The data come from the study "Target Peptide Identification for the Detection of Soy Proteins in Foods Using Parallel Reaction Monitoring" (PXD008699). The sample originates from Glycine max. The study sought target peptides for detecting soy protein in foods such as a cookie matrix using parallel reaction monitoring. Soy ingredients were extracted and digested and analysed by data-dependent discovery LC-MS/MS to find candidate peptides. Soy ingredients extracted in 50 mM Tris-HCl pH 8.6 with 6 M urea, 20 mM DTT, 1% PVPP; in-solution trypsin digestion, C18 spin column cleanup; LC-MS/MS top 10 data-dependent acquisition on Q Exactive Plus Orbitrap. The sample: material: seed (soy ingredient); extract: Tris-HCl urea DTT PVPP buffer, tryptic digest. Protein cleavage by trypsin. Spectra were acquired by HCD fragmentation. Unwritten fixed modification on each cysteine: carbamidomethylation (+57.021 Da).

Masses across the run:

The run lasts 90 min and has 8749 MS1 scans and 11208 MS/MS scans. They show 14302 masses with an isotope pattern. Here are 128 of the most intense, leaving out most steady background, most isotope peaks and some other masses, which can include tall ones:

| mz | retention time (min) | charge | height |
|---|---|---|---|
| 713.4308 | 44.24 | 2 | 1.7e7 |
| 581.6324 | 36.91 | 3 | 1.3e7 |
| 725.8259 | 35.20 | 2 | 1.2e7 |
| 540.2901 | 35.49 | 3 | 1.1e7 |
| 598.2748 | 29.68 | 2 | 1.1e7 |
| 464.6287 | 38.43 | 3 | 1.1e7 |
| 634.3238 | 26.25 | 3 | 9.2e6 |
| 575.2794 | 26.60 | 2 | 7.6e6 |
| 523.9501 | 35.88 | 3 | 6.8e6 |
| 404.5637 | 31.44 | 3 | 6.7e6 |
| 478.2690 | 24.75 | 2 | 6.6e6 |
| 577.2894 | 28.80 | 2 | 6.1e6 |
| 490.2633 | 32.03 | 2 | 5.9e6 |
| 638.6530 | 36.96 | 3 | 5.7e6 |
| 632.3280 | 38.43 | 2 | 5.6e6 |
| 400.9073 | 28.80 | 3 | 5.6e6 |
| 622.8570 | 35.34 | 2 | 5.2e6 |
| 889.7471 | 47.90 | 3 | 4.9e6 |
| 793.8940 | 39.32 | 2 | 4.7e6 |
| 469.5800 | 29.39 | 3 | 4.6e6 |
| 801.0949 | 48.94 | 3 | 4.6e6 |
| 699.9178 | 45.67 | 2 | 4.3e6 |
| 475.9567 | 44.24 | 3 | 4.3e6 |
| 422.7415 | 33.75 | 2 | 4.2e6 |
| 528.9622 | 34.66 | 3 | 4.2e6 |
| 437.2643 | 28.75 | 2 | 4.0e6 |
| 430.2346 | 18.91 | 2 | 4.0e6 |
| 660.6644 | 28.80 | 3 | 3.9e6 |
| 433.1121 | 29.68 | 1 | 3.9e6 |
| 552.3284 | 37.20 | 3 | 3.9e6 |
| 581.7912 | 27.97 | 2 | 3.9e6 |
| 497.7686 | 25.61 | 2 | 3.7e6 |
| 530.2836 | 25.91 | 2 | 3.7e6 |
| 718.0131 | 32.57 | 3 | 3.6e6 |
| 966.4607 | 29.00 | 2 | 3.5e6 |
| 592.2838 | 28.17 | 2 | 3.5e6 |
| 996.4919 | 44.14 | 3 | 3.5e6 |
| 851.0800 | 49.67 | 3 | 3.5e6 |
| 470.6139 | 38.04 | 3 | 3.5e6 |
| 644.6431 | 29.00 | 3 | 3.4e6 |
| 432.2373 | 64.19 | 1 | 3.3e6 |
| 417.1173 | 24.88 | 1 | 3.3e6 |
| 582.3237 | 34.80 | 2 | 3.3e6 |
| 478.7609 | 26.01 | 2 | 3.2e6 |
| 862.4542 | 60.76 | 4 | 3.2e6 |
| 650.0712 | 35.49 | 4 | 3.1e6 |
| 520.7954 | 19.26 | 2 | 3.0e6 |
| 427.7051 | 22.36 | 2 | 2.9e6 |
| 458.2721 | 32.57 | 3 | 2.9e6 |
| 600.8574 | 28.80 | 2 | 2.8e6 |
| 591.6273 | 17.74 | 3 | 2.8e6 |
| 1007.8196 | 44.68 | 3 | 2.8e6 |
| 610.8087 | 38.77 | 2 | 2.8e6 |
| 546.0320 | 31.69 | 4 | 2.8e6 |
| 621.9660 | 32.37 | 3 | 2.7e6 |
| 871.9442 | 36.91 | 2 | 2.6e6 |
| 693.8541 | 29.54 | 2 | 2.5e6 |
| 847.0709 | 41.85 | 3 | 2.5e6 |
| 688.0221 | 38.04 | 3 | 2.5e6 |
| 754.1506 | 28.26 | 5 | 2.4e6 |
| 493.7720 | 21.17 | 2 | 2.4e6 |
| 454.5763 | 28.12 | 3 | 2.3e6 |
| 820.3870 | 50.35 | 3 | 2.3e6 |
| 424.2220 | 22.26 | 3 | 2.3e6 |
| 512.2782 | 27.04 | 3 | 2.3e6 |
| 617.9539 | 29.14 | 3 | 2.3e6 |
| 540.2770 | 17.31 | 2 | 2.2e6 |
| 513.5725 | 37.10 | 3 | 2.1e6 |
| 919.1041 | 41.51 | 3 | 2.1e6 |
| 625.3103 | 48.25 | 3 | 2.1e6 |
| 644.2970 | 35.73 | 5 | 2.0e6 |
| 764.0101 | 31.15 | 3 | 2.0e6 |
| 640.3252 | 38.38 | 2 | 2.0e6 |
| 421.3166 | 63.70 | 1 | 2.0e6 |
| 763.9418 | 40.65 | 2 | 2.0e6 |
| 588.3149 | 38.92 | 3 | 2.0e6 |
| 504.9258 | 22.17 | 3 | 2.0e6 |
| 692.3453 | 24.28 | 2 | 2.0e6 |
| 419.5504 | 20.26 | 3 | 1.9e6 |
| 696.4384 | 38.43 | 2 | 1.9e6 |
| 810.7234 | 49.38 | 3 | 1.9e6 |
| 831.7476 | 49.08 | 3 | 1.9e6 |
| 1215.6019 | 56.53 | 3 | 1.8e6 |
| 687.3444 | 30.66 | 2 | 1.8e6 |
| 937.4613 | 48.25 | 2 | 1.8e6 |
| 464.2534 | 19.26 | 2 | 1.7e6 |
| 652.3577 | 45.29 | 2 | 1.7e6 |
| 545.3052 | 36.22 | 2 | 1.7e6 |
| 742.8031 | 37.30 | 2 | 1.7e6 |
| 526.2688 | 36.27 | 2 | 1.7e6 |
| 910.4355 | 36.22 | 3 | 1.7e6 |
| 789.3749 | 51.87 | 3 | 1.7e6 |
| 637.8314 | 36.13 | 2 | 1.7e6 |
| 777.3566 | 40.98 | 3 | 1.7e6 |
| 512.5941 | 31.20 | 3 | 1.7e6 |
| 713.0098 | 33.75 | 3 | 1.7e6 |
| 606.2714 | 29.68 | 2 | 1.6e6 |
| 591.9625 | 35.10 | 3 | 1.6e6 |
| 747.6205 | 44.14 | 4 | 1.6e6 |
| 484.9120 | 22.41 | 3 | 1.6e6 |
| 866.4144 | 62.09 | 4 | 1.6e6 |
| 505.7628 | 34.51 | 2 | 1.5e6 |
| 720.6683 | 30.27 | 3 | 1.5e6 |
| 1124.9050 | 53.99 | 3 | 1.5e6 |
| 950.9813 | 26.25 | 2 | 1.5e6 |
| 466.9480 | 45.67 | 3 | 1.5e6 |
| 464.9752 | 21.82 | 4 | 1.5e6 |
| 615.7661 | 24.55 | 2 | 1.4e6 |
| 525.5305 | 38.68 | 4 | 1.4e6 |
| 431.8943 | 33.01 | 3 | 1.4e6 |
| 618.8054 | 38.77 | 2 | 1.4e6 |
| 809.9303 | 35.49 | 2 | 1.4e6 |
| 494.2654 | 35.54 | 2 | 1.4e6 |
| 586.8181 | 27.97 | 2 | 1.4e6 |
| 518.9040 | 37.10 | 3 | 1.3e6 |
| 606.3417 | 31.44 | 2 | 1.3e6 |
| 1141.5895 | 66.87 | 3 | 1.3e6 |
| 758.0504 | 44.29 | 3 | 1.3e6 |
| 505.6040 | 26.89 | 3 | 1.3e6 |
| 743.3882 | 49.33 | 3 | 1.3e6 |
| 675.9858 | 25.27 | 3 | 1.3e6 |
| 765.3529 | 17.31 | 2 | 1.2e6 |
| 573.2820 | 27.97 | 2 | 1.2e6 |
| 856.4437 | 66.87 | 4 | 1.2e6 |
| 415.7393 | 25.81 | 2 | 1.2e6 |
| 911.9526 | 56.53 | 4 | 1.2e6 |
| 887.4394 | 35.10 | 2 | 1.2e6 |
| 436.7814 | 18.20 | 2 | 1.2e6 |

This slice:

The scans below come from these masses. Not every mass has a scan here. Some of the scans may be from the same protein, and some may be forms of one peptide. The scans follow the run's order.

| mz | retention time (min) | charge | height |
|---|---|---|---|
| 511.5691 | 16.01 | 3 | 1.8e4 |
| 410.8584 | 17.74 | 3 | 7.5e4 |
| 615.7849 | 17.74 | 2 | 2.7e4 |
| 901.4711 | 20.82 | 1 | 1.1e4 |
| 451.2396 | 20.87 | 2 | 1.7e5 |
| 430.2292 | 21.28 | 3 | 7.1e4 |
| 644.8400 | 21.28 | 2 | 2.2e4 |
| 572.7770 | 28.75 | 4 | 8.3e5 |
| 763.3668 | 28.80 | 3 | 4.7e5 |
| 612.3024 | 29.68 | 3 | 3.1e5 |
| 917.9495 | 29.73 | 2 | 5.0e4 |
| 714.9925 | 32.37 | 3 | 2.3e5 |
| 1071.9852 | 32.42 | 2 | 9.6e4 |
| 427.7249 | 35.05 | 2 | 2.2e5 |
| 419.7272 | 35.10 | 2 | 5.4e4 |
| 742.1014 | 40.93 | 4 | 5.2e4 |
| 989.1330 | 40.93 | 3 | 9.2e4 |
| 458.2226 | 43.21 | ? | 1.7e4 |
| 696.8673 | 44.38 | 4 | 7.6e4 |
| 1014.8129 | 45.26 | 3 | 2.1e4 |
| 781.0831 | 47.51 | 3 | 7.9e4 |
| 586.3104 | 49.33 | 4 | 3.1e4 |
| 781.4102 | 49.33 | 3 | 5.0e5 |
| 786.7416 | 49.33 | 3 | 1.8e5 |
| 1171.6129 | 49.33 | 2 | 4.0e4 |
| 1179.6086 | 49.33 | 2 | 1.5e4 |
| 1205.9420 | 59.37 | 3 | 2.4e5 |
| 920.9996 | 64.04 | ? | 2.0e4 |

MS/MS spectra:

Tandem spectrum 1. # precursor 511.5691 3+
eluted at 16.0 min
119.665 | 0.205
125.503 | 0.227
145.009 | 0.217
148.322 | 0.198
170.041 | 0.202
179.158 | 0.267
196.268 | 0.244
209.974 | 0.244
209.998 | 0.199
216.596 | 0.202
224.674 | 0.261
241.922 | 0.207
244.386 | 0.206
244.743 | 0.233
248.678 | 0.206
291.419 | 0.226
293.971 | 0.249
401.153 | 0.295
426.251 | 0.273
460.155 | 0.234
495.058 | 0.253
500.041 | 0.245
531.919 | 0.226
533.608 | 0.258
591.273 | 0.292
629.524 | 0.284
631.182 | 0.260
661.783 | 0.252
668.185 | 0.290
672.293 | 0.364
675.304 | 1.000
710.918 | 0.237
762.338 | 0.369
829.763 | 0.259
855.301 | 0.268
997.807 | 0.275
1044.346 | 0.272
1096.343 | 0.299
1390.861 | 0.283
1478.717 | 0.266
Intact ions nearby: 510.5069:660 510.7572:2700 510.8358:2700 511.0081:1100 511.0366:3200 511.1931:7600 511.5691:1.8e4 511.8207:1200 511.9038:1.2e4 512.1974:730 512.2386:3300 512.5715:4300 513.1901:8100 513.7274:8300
Possible peptides:
- DNAKENVSGADEGAR (confidence 60%)
- other (confidence 40%)
Source protein: Late embryogenesis abundant protein ECP63-like domain-containing protein (LOC100786618, I1L957), if the peptide is right
Identified fragments:
- 675.304: y7
- 762.338: y8
- 672.293: b6

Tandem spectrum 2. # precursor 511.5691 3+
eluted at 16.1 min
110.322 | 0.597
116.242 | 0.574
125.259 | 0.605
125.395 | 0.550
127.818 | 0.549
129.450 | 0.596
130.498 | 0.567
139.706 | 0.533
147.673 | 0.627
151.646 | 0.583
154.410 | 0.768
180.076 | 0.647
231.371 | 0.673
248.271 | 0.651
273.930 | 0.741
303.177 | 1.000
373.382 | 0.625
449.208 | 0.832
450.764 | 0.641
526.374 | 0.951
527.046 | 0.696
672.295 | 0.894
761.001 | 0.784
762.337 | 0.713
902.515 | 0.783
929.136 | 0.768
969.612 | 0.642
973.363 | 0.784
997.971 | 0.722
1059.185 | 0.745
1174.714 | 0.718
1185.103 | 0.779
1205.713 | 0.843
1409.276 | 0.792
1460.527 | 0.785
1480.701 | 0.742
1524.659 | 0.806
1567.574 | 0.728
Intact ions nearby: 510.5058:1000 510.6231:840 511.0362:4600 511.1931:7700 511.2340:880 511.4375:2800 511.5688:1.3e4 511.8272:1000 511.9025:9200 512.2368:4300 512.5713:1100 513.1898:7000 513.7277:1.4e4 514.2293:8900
Possible peptides:
- DNAKENVSGADEGAR (confidence 60%)
- other (confidence 40%)
Source protein: Late embryogenesis abundant protein ECP63-like domain-containing protein (LOC100786618, I1L957), if the peptide is right
Identified fragments:
- 303.177: y3
- 762.337: y8
- 672.295: b6
- 449.208: b9-18^2

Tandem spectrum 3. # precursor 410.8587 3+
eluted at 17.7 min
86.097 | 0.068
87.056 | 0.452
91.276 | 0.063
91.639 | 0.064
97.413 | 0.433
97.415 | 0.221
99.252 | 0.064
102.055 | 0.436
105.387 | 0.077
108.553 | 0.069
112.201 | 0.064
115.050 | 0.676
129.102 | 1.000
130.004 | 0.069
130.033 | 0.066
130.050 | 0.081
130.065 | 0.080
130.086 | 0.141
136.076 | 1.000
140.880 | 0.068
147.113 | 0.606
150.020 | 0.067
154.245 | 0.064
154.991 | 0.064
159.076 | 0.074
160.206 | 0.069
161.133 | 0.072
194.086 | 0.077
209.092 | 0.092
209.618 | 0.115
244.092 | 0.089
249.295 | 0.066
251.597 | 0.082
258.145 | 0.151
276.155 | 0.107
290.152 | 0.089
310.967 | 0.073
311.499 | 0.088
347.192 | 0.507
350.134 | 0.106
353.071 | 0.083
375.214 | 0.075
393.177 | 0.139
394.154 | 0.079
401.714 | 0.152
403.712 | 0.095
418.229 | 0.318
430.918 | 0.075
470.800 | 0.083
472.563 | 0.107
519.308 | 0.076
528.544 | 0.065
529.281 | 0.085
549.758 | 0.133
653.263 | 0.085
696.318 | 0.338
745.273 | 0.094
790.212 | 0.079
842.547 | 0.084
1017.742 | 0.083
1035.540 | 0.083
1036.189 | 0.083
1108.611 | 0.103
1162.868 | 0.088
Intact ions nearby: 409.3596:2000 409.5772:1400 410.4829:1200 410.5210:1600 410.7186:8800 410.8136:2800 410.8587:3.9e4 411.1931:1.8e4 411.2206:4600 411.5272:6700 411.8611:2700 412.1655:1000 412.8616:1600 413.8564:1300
Possible peptides:
- GGEYKDYAAEK (confidence 99%)
Source protein: Late embryogenesis abundant protein ECP63-like domain-containing protein (LOC100786618, I1L957)
Identified fragments:
- 147.113: y1
- 276.155: y2
- 347.192: y3
- 418.229: y4
- 209.618: y4^2
- 696.318: y6
- 115.050: b2
- 244.092: b3
- 129.102: y1-18
- 130.086: y1-17
- 258.145: y2-18
- 549.758: y9-18^2
- 87.056: a2
- 350.134: internal-GEY
- 102.055: immonium E
- 136.076: immonium Y

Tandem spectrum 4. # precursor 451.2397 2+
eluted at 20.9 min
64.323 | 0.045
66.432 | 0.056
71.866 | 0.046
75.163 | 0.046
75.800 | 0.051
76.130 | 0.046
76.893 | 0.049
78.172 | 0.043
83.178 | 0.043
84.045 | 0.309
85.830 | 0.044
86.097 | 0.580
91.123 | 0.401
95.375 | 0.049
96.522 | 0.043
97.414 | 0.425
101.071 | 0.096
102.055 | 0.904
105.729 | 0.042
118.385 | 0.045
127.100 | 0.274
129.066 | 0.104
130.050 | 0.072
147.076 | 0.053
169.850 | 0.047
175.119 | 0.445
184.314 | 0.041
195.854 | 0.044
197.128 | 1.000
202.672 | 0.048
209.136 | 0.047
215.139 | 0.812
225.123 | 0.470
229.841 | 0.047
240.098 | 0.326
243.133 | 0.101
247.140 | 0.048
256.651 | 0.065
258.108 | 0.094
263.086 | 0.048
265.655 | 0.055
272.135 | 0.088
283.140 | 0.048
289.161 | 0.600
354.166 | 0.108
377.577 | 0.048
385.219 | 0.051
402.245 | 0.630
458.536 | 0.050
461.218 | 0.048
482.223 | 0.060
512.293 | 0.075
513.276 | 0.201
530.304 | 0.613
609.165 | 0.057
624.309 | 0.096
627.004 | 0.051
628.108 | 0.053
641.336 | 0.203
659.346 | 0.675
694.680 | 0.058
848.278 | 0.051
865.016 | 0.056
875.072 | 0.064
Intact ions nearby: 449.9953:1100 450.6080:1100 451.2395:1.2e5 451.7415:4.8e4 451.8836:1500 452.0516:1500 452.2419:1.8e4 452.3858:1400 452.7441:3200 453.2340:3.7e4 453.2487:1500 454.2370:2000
Possible peptides:
- ELEQLNR (confidence 99%)
Source protein: Late embryogenesis abundant protein ECP63-like domain-containing protein (LOC100786618, I1L957)
Identified fragments:
- 175.119: y1
- 289.161: y2
- 402.245: y3
- 530.304: y4
- 265.655: y4^2
- 659.346: y5
- 243.133: b2
- 272.135: y2-17
- 385.219: y3-17
- 512.293: y4-18
- 513.276: y4-17
- 641.336: y5-18
- 225.123: b2-18
- 354.166: b3-18
- 482.223: b4-18
- 102.055: a1
- 215.139: a2
- 240.098: internal-EQ-18
- 258.108: internal-EQ
- 84.045: immonium E-18
- 86.097: immonium L/I
- 101.071: immonium Q

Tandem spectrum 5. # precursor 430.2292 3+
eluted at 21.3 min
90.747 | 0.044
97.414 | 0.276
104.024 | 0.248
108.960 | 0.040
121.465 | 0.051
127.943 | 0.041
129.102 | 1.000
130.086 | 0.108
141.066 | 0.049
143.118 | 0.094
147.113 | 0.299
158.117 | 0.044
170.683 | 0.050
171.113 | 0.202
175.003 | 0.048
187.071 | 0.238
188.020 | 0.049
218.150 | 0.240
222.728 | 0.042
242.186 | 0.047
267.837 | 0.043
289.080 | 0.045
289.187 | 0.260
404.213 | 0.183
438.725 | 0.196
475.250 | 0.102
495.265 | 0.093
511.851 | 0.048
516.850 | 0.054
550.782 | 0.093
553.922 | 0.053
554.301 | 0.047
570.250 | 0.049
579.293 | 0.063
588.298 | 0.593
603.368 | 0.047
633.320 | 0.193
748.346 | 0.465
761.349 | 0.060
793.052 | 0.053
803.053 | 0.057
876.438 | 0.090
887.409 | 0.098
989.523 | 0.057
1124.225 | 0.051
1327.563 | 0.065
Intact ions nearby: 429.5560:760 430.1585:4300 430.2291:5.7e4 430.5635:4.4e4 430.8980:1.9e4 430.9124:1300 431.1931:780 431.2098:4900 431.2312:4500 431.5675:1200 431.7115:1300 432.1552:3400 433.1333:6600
Possible peptides:
- LGELKDSAADAAK (confidence 99%)
Source protein: Late embryogenesis abundant protein ECP63-like domain-containing protein (LOC100786618, I1L957)
Identified fragments:
- 147.113: y1
- 218.150: y2
- 289.187: y3
- 404.213: y4
- 475.250: y5
- 633.320: y7
- 748.346: y8
- 876.438: y9
- 438.725: y9^2
- 989.523: y10
- 495.265: y10^2
- 588.298: y12^2
- 171.113: b2
- 129.102: y1-18
- 130.086: y1-17
- 550.782: y11-18^2
- 579.293: y12-18^2
- 143.118: a2
- 187.071: internal-GE
- 242.186: internal-LK

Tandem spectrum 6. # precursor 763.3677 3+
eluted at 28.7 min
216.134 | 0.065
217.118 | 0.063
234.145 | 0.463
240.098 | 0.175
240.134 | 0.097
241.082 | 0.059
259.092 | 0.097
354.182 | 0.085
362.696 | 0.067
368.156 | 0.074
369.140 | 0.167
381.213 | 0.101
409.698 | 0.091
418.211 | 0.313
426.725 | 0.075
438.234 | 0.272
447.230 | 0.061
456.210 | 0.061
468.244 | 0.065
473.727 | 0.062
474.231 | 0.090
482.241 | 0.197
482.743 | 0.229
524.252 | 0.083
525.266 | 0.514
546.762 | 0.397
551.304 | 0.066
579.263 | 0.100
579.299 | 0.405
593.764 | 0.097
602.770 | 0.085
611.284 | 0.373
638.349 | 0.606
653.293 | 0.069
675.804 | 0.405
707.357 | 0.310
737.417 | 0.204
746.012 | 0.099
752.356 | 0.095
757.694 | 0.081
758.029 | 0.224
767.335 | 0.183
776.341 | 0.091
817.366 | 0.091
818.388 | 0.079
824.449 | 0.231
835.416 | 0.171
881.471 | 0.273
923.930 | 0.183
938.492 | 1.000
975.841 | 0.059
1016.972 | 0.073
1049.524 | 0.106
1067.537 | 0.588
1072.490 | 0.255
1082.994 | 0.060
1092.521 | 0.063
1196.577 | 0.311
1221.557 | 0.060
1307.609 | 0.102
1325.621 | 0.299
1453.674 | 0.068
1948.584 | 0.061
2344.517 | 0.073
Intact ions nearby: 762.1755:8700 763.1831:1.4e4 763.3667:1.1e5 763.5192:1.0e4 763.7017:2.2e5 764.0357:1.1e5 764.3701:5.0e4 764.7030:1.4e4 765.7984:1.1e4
Possible peptides:
- KQGQHQQQEEEGGSVLSGFSK (confidence 99%)
Source protein: Cupin type-1 domain-containing protein (GLYMA_13G123500, A0A0R0GMV1)
Identified fragments:
- 234.145: y2
- 381.213: y3
- 438.234: y4
- 525.266: y5
- 638.349: y6
- 737.417: y7
- 824.449: y8
- 881.471: y9
- 938.492: y10
- 1067.537: y11
- 1196.577: y12
- 1325.621: y13
- 1453.674: y14
- 923.930: y17^2
- 579.299: b5
- 707.357: b6
- 354.182: b6^2
- 835.416: b7
- 418.211: b7^2
- 482.241: b8^2
- 1092.521: b9
- 546.762: b9^2
- 1221.557: b10
- 611.284: b10^2
- 675.804: b11^2
- 776.341: b14^2
- 216.134: y2-18
- 217.118: y2-17
- 1049.524: y11-18
- 1307.609: y13-18
- 240.134: b2-17
- 818.388: b7-17
- 409.698: b7-17^2
- 473.727: b8-17^2
- 602.770: b10-17^2
- 767.335: b14-18^2
- 817.366: b15-17^2
- 551.304: a5
- 757.694: precursor-17^3
- 241.082: internal-EE-18
- 259.092: internal-EE
- 482.743: b8^2+i

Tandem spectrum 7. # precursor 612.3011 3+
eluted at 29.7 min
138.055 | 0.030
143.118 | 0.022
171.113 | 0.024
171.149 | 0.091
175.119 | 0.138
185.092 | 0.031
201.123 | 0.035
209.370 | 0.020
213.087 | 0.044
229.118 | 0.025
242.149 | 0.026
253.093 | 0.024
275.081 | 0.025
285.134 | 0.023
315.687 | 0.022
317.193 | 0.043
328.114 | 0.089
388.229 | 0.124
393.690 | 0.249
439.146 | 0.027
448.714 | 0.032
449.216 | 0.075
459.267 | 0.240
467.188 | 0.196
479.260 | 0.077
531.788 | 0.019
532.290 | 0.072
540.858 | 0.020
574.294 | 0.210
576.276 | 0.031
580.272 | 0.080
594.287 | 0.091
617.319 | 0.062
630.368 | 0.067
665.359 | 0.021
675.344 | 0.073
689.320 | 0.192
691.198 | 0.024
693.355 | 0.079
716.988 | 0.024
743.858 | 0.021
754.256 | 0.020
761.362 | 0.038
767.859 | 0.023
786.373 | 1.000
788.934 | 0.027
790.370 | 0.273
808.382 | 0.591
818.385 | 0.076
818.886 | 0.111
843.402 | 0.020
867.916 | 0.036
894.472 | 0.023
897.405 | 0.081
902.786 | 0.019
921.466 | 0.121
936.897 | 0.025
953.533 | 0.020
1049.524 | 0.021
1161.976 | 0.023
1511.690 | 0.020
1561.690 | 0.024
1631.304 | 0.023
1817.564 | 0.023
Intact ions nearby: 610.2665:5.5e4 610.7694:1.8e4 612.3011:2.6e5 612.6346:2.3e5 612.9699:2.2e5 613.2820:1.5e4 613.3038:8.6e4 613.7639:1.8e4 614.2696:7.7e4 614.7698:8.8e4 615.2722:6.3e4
Possible peptides:
- EVIHDVDIQPDDAAAAR (confidence 99%)
Source protein: Late embryogenesis abundant protein ECP63-like domain-containing protein (LOC100786618, I1L957)
Identified fragments:
- 175.119: y1
- 317.193: y3
- 388.229: y4
- 459.267: y5
- 574.294: y6
- 689.320: y7
- 786.373: y8
- 393.690: y8^2
- 229.118: b2
- 479.260: b4
- 594.287: b5
- 693.355: b6
- 808.382: b7
- 921.466: b8
- 1049.524: b9
- 897.405: y9-17
- 448.714: y9-18^2
- 576.276: b5-18
- 675.344: b6-18
- 790.370: b7-18
- 201.123: a2
- 665.359: a6
- 185.092: internal-PD-28
- 213.087: internal-PD
- 242.149: internal-IQ
- 253.093: internal-HD
- 328.114: internal-PDD
- 467.188: internal-HDVD

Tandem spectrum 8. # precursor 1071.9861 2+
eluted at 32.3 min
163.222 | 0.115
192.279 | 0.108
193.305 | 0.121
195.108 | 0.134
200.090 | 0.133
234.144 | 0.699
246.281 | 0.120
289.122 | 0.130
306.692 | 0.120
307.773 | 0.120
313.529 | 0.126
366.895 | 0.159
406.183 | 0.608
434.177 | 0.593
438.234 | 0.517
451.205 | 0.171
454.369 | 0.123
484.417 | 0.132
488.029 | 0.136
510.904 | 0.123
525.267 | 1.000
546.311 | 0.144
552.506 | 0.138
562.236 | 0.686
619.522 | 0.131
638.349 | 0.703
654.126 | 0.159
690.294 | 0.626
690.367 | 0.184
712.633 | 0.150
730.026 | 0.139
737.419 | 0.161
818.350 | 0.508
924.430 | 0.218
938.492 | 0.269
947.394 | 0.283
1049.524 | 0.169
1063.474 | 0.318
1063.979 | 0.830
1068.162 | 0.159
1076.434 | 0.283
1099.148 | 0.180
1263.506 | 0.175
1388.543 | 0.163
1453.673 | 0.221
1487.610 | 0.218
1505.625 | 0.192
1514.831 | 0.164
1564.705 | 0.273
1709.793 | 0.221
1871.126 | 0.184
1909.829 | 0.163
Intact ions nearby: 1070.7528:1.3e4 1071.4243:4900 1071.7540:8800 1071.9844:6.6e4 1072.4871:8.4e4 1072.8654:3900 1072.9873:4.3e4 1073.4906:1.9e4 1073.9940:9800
Against scan 6, the neutral mass is about 145.12 Da lighter. The peaks in common include scan 6's y2, y4, y5, y6, y7, y10 and y14. Shifted by that mass: scan 6's b5 to 434.177 (b4 here), b6 to 562.236 (b5 here), b7 to 690.294 (b6 here), b9 to 947.394 (b8 here), b10 to 1076.434 (b9 here).
Possible peptides:
- [-17.0265]-QGQHQQQEEEGGSVLSGFSK (confidence 99%)
Source protein: Cupin type-1 domain-containing protein (GLYMA_13G123500, A0A0R0GMV1)
Identified fragments:
- 234.144: y2
- 438.234: y4
- 525.267: y5
- 638.349: y6
- 737.419: y7
- 938.492: y10
- 1453.673: y14
- 1709.793: y16
- 434.177: b4
- 562.236: b5
- 690.294: b6
- 818.350: b7
- 947.394: b8
- 1076.434: b9
- 1505.625: b14
- 1909.829: b18
- 1049.524: y11-18
- 1564.705: y15-17
- 1388.543: b13-18
- 1487.610: b14-18
- 406.183: a4
- 1063.474: precursor-17^2
- 451.205: internal-GQHQ

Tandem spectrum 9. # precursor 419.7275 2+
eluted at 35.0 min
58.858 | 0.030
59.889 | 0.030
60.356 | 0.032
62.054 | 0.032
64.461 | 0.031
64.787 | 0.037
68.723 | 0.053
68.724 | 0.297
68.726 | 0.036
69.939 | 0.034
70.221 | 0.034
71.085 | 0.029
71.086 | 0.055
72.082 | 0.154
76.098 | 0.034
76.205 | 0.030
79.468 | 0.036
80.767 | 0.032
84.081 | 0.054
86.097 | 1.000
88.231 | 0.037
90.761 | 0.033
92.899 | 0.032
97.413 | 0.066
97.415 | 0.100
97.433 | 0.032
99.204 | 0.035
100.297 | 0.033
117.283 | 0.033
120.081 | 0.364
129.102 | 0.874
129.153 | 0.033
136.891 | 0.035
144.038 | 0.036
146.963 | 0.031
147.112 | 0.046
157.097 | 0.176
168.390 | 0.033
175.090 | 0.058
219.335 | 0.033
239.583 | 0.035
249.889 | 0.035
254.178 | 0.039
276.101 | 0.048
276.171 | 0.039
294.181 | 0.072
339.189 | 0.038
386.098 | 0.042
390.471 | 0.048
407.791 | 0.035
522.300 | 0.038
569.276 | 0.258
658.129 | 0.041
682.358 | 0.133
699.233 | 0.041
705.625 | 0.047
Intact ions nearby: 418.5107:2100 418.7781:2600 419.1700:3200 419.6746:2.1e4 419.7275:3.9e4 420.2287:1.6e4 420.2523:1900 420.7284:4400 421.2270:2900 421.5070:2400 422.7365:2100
Possible peptides:
- GVIGSMFK (confidence 85%)
- other (confidence 15%)
Source protein: Late embryogenesis abundant protein ECP63-like domain-containing protein (LOC100786618, I1L957)
Identified fragments:
- 147.112: y1
- 294.181: y2
- 569.276: y5
- 682.358: y6
- 157.097: b2
- 276.171: y2-18
- 129.102: a2
- 276.101: internal-GSM
- 72.082: immonium V
- 84.081: immonium K-17
- 86.097: immonium L/I
- 120.081: immonium F

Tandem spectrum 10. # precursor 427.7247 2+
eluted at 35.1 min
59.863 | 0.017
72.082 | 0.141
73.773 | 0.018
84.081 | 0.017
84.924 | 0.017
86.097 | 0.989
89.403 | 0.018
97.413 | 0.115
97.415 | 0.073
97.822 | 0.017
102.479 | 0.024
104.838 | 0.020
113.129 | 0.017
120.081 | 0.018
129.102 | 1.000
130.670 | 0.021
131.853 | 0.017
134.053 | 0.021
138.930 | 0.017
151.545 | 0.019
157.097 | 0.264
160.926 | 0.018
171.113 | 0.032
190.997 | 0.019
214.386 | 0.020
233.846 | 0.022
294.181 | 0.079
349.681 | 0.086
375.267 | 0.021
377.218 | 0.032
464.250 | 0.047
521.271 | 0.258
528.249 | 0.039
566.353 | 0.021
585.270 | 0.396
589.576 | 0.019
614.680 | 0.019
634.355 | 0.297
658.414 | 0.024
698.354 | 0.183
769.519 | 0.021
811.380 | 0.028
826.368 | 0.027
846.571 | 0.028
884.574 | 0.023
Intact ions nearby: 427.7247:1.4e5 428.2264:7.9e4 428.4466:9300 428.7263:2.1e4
Against scan 9, this peptide measures about 15.99 Da heavier. The peaks in common include that scan's b2 and y2. Moved by the same mass: that scan's y5 to 585.270, y6 to 698.354.
Possible peptides:
- GVIGSM[+15.9949]FK (confidence 99%)
Source protein: Late embryogenesis abundant protein ECP63-like domain-containing protein (LOC100786618, I1L957)
Identified fragments:
- 294.181: y2
- 528.249: y4
- 585.270: y5
- 698.354: y6
- 349.681: y6^2
- 157.097: b2
- 377.218: y3-64
- 464.250: y4-64
- 521.271: y5-64
- 634.355: y6-64
- 129.102: a2
- 171.113: internal-IG
- 72.082: immonium V
- 84.081: immonium K-17
- 86.097: immonium L/I
- 120.081: immonium F

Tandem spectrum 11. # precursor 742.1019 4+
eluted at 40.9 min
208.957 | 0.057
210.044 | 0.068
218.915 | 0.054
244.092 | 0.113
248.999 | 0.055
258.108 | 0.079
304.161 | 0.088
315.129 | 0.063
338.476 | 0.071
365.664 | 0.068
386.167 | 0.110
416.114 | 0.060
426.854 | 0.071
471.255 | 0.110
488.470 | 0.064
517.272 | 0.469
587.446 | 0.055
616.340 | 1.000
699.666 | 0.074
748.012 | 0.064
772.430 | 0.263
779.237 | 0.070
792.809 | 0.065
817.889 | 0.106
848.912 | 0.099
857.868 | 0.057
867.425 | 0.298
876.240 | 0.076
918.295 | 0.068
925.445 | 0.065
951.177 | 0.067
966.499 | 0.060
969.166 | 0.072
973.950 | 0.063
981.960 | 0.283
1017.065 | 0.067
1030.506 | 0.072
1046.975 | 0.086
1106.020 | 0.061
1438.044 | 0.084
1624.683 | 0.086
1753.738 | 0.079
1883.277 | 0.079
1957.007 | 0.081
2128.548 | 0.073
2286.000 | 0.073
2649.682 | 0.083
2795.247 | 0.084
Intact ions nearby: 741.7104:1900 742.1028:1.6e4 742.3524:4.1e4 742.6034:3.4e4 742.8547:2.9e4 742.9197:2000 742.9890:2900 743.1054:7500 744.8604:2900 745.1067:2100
Possible peptides:
- AADQIAGQTFNDVGRFDEEEGVVNVER (confidence 90%)
Source protein: Late embryogenesis abundant protein ECP63-like domain-containing protein (LOC100786618, I1L957)
Identified fragments:
- 304.161: y2
- 517.272: y4
- 616.340: y5
- 772.430: y7
- 1030.506: y9
- 817.889: y14^2
- 867.425: y15^2
- 981.960: y17^2
- 1106.020: y19^2
- 258.108: b3
- 386.167: b4
- 1046.975: y18-17^2
- 244.092: internal-DQ
- 315.129: internal-ADQ

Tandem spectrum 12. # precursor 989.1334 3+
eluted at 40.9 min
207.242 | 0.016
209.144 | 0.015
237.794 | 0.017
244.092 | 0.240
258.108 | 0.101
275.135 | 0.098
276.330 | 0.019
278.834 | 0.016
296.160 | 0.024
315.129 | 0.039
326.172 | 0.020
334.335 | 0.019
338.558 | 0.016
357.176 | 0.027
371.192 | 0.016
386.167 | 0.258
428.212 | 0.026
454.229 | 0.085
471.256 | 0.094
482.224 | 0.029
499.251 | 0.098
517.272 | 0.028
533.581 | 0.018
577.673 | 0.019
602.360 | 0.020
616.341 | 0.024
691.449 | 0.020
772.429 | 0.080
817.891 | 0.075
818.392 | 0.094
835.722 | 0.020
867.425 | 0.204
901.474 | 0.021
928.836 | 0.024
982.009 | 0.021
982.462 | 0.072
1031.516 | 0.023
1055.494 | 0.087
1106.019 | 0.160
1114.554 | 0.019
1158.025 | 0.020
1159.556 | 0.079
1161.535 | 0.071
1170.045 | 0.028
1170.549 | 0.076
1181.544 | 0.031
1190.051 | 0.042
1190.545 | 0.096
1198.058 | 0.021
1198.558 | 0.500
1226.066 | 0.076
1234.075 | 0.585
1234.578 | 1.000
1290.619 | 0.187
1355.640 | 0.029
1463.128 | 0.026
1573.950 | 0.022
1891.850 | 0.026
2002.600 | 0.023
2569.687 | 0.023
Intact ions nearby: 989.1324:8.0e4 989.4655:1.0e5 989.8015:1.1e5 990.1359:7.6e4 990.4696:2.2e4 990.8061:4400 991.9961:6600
The same neutral mass as scan 11, in a different charge state and at about the same time. Recurring here: that scan's b3, b4, y4, y5, y7, y14^2, y15^2 and y19^2.
Possible peptides:
- AADQIAGQTFNDVGRFDEEEGVVNVER (confidence 99%)
Source protein: Late embryogenesis abundant protein ECP63-like domain-containing protein (LOC100786618, I1L957)
Identified fragments:
- 517.272: y4
- 616.341: y5
- 772.429: y7
- 901.474: y8
- 1159.556: y10
- 817.891: y14^2
- 867.425: y15^2
- 1055.494: y18^2
- 1106.019: y19^2
- 1170.045: y20^2
- 1198.558: y21^2
- 1234.075: y22^2
- 1290.619: y23^2
- 258.108: b3
- 386.167: b4
- 499.251: b5
- 1161.535: y20-17^2
- 1190.051: y21-17^2
- 482.224: b5-17
- 471.256: a5
- 244.092: internal-DQ
- 315.129: internal-ADQ
- 357.176: internal-DQI
- 428.212: internal-ADQI
- 818.392: y14^2+i
- 1170.549: y20^2+i
- 1190.545: y21-17^2+i
- 1234.578: y22^2+i

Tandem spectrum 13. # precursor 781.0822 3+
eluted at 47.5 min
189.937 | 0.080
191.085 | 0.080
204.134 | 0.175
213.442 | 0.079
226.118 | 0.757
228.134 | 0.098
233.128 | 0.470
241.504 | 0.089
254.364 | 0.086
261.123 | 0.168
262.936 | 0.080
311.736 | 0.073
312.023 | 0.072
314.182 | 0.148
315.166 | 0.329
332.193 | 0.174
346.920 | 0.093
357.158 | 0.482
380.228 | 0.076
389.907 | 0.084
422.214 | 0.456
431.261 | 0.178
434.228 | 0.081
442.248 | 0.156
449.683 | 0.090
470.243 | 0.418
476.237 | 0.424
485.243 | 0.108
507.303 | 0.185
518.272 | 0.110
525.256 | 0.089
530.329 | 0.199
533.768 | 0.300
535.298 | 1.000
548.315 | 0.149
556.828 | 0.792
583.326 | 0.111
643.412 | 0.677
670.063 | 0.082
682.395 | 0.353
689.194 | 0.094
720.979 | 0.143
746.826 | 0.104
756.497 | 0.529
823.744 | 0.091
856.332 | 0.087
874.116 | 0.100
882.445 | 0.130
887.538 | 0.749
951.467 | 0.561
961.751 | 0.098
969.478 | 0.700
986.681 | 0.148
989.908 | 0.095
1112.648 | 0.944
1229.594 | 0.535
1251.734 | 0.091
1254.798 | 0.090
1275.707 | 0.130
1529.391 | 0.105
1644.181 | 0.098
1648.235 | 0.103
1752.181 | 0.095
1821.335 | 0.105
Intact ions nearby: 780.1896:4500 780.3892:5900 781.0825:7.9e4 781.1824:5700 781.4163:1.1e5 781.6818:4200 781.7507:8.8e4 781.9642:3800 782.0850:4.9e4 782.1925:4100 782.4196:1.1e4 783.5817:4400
Possible peptides:
- NGLHLPSYSPYPQMIIVVQGK (confidence 99%)
Source protein: Cupin type-1 domain-containing protein (GLYMA_13G123500, A0A0R0GMV1)
Identified fragments:
- 204.134: y2
- 332.193: y3
- 431.261: y4
- 530.329: y5
- 643.412: y6
- 756.497: y7
- 887.538: y8
- 1112.648: y10
- 556.828: y10^2
- 1275.707: y11
- 422.214: b4
- 535.298: b5
- 882.445: b8
- 969.478: b9
- 485.243: b9^2
- 533.768: b10^2
- 1229.594: b11
- 314.182: y3-18
- 315.166: y3-17
- 548.315: y10-17^2
- 518.272: b5-17
- 951.467: b9-18
- 476.237: b9-18^2
- 525.256: b10-17^2
- 507.303: a5
- 226.118: internal-PQ
- 228.134: internal-VQ
- 233.128: internal-PY-28
- 261.123: internal-PY
- 357.158: internal-PQM
- 470.243: internal-PQMI
- 583.326: internal-PQMII
- 682.395: internal-PQMIIV

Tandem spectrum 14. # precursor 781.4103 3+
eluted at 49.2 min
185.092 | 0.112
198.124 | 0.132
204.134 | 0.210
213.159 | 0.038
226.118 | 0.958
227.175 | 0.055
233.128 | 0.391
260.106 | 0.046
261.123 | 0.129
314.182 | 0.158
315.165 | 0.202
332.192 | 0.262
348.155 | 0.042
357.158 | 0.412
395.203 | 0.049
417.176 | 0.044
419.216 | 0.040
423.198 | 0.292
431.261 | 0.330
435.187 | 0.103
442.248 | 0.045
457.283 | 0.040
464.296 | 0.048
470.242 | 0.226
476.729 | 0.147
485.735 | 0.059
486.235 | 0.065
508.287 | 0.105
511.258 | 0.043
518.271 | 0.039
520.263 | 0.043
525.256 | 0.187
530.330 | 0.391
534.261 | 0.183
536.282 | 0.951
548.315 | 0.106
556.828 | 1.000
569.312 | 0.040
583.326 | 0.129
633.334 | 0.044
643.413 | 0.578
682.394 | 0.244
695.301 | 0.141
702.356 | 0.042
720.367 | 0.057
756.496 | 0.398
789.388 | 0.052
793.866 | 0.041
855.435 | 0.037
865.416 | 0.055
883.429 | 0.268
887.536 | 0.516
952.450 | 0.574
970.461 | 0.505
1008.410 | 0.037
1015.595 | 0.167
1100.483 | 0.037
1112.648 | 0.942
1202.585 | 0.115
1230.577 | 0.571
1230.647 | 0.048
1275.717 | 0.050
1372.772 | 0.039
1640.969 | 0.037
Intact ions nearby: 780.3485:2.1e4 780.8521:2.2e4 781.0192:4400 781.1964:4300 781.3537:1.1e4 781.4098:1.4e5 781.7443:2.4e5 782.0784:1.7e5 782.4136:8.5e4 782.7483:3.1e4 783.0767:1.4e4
Relative to scan 13, the neutral mass is about 0.98 Da heavier. The peaks in common include that scan's y4, y5, y6, y7, y8, y10, y10^2 and y11. Shifted by that mass, divided by the ion's charge: scan 13's b4 to 423.198, b5 to 536.282, b8 to 883.429, b9 to 970.461, b9^2 to 485.735.
Possible peptides:
- N[+0.9840]GLHLPSYSPYPQMIIVVQGK (confidence 95%)
Source protein: Cupin type-1 domain-containing protein (GLYMA_13G123500, A0A0R0GMV1)
Identified fragments:
- 204.134: y2
- 332.192: y3
- 431.261: y4
- 530.330: y5
- 643.413: y6
- 756.496: y7
- 887.536: y8
- 1015.595: y9
- 1112.648: y10
- 556.828: y10^2
- 1275.717: y11
- 1372.772: y12
- 423.198: b4
- 536.282: b5
- 633.334: b6
- 720.367: b7
- 883.429: b8
- 970.461: b9
- 485.735: b9^2
- 534.261: b10^2
- 1230.577: b11
- 793.866: b14^2
- 314.182: y3-18
- 315.165: y3-17
- 548.315: y10-17^2
- 518.271: b5-18
- 702.356: b7-18
- 865.416: b8-18
- 952.450: b9-18
- 476.729: b9-18^2
- 525.256: b10-18^2
- 395.203: a4
- 508.287: a5
- 855.435: a8
- 1202.585: a11
- 185.092: internal-PS
- 198.124: internal-PQ-28
- 213.159: internal-IV
- 226.118: internal-PQ
- 227.175: internal-II
- 233.128: internal-PY-28
- 260.106: internal-QM
- 261.123: internal-PY
- 348.155: internal-PSY
- 357.158: internal-PQM
- 435.187: internal-PSYS
- 457.283: internal-MIIV
- 470.242: internal-PQMI
- 486.235: internal-PYPQ
- 583.326: internal-PQMII
- 682.394: internal-PQMIIV
- 695.301: internal-PSYSPY

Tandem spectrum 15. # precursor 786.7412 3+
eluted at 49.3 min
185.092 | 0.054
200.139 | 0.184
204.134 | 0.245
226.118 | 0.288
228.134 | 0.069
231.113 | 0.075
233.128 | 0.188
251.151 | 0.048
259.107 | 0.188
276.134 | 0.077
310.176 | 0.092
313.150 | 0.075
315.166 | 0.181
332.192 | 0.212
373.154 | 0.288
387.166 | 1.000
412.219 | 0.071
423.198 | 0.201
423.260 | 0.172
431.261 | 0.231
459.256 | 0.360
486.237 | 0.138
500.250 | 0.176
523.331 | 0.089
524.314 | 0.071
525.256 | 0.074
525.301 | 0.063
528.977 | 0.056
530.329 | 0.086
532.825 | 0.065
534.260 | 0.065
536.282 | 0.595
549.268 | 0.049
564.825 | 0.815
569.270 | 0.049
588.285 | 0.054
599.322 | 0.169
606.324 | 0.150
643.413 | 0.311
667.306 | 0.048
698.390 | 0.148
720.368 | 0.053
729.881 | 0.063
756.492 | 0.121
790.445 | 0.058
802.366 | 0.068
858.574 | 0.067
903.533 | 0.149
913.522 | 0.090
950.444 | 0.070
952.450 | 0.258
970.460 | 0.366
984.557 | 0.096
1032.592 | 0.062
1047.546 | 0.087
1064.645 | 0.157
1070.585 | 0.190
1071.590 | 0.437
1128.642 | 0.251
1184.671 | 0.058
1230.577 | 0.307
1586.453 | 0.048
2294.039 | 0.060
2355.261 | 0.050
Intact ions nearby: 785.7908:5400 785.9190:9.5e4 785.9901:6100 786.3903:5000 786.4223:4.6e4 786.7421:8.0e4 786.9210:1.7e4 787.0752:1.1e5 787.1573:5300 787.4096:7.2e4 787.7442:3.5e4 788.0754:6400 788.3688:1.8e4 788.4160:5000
Against scan 14, the neutral mass is about 15.99 Da heavier. The peaks in common include scan 14's b10^2, b11, y2, y3, y4, y5, y6 and y7. Moved by the same mass, divided by the ion's charge: that scan's y8 to 903.533, y10 to 1128.642, y10^2 to 564.825.
Possible peptides:
- N[+0.9840]GLHLPSYSPYPQM[+15.9949]IIVVQGK (confidence 95%)
Source protein: Cupin type-1 domain-containing protein (GLYMA_13G123500, A0A0R0GMV1)
Identified fragments:
- 204.134: y2
- 332.192: y3
- 431.261: y4
- 530.329: y5
- 643.413: y6
- 756.492: y7
- 903.533: y8
- 1128.642: y10
- 564.825: y10^2
- 423.198: b4
- 536.282: b5
- 720.368: b7
- 970.460: b9
- 534.260: b10^2
- 1230.577: b11
- 315.166: y3-17
- 1064.645: y10-64
- 532.825: y10-64^2
- 729.881: y13-17^2
- 952.450: b9-18
- 525.256: b10-18^2
- 185.092: internal-PS
- 200.139: internal-VQ-28
- 226.118: internal-PQ
- 228.134: internal-VQ
- 251.151: internal-LH
- 373.154: internal-PQM[+15.9949]
- 486.237: internal-PYPQ
- 599.322: internal-PQM[+15.9949]II
- 698.390: internal-PQM[+15.9949]IIV

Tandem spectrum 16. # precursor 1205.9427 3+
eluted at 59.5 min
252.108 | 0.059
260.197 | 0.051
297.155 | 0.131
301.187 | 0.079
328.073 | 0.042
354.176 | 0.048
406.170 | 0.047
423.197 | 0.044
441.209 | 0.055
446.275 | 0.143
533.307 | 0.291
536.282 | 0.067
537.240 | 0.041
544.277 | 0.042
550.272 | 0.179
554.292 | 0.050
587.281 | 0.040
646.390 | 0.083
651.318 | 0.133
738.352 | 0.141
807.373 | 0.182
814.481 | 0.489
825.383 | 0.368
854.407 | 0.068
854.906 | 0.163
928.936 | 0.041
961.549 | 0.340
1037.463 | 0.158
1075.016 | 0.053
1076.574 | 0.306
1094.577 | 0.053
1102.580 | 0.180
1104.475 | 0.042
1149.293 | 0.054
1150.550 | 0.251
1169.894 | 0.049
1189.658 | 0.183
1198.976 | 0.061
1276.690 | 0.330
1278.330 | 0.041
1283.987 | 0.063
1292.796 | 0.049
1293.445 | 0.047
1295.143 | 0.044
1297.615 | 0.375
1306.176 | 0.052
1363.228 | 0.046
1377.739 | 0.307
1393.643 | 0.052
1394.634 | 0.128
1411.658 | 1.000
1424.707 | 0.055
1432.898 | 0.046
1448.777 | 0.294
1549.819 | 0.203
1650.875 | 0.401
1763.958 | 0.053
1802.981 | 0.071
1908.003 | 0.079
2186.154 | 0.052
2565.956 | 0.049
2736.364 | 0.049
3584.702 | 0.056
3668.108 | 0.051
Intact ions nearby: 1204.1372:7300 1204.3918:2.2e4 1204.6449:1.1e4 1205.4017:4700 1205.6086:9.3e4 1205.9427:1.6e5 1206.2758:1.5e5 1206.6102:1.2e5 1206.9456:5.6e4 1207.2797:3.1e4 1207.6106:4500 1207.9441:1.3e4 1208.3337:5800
Possible peptides: unidentified
A peptide near this m/z would explain some peaks: HNIGQTSSPDIFNPQAGSITTATSLDFPALSWLK, 3+, precursor 1205.61. Ions: b2 252.108, y2 260.197, y3 446.275, y4 533.307, b5 550.272, y5 646.390, b6 651.318, b7 738.352, y7 814.481, b8 825.383, y8 961.549, b10 1037.463, y9 1076.574, b11 1150.550, y10 1189.658, y11 1276.690, b12 1297.615, y12 1377.739, b13 1411.658, y13 1448.777, y14 1549.819, y15 1650.875, y16 1763.958, y18 1908.003

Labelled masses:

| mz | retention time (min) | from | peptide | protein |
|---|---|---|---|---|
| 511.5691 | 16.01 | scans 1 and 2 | DNAKENVSGADEGAR (uncertain) | Late embryogenesis abundant protein ECP63-like domain-containing protein (I1L957), if the peptide is right |
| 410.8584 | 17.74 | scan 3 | GGEYKDYAAEK | Late embryogenesis abundant protein ECP63-like domain-containing protein (I1L957) |
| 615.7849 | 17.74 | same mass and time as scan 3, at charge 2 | GGEYKDYAAEK | Late embryogenesis abundant protein ECP63-like domain-containing protein (I1L957) |
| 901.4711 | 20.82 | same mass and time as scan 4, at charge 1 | ELEQLNR | Late embryogenesis abundant protein ECP63-like domain-containing protein (I1L957) |
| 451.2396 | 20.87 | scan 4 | ELEQLNR | Late embryogenesis abundant protein ECP63-like domain-containing protein (I1L957) |
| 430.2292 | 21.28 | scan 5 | LGELKDSAADAAK | Late embryogenesis abundant protein ECP63-like domain-containing protein (I1L957) |
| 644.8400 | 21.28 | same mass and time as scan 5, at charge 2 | LGELKDSAADAAK | Late embryogenesis abundant protein ECP63-like domain-containing protein (I1L957) |
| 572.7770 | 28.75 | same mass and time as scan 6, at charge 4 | KQGQHQQQEEEGGSVLSGFSK | Cupin type-1 domain-containing protein (A0A0R0GMV1) |
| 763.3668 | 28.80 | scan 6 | KQGQHQQQEEEGGSVLSGFSK | Cupin type-1 domain-containing protein (A0A0R0GMV1) |
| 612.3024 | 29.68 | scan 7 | EVIHDVDIQPDDAAAAR | Late embryogenesis abundant protein ECP63-like domain-containing protein (I1L957) |
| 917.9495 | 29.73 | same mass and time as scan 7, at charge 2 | EVIHDVDIQPDDAAAAR | Late embryogenesis abundant protein ECP63-like domain-containing protein (I1L957) |
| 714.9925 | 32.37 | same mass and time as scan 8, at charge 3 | [-17.0265]-QGQHQQQEEEGGSVLSGFSK | Cupin type-1 domain-containing protein (A0A0R0GMV1) |
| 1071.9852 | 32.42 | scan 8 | [-17.0265]-QGQHQQQEEEGGSVLSGFSK | Cupin type-1 domain-containing protein (A0A0R0GMV1) |
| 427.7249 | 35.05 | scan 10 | GVIGSM[+15.9949]FK | Late embryogenesis abundant protein ECP63-like domain-containing protein (I1L957) |
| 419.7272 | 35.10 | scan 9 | GVIGSMFK | Late embryogenesis abundant protein ECP63-like domain-containing protein (I1L957) |
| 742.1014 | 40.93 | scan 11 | AADQIAGQTFNDVGRFDEEEGVVNVER | Late embryogenesis abundant protein ECP63-like domain-containing protein (I1L957) |
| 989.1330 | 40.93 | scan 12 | AADQIAGQTFNDVGRFDEEEGVVNVER | Late embryogenesis abundant protein ECP63-like domain-containing protein (I1L957) |
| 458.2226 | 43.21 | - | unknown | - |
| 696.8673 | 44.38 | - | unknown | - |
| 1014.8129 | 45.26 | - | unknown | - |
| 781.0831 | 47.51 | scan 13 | NGLHLPSYSPYPQMIIVVQGK | Cupin type-1 domain-containing protein (A0A0R0GMV1) |
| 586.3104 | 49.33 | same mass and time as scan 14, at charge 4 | N[+0.9840]GLHLPSYSPYPQMIIVVQGK | Cupin type-1 domain-containing protein (A0A0R0GMV1) |
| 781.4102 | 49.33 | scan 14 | N[+0.9840]GLHLPSYSPYPQMIIVVQGK | Cupin type-1 domain-containing protein (A0A0R0GMV1) |
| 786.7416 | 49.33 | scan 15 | N[+0.9840]GLHLPSYSPYPQM[+15.9949]IIVVQGK | Cupin type-1 domain-containing protein (A0A0R0GMV1) |
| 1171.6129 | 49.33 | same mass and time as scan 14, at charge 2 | N[+0.9840]GLHLPSYSPYPQMIIVVQGK | Cupin type-1 domain-containing protein (A0A0R0GMV1) |
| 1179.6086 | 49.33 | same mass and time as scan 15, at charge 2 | N[+0.9840]GLHLPSYSPYPQM[+15.9949]IIVVQGK | Cupin type-1 domain-containing protein (A0A0R0GMV1) |
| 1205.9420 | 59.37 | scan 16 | unknown | - |
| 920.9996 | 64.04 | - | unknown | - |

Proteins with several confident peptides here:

- Scans 3, 4, 5, 7, 9, 10, 11 and 12: 6 peptides of Late embryogenesis abundant protein ECP63-like domain-containing protein (LOC100786618, I1L957). These scans cover residues 21-27, 54-61, 91-107, 222-232, 266-278 and 420-446 of its 449 residues. Scans 1 and 2 may belong here too.
- Scans 6, 8, 13, 14 and 15: 3 peptides of Cupin type-1 domain-containing protein (GLYMA_13G123500, A0A0R0GMV1). These scans cover residues 79-99 and 214-234 of its 489 residues.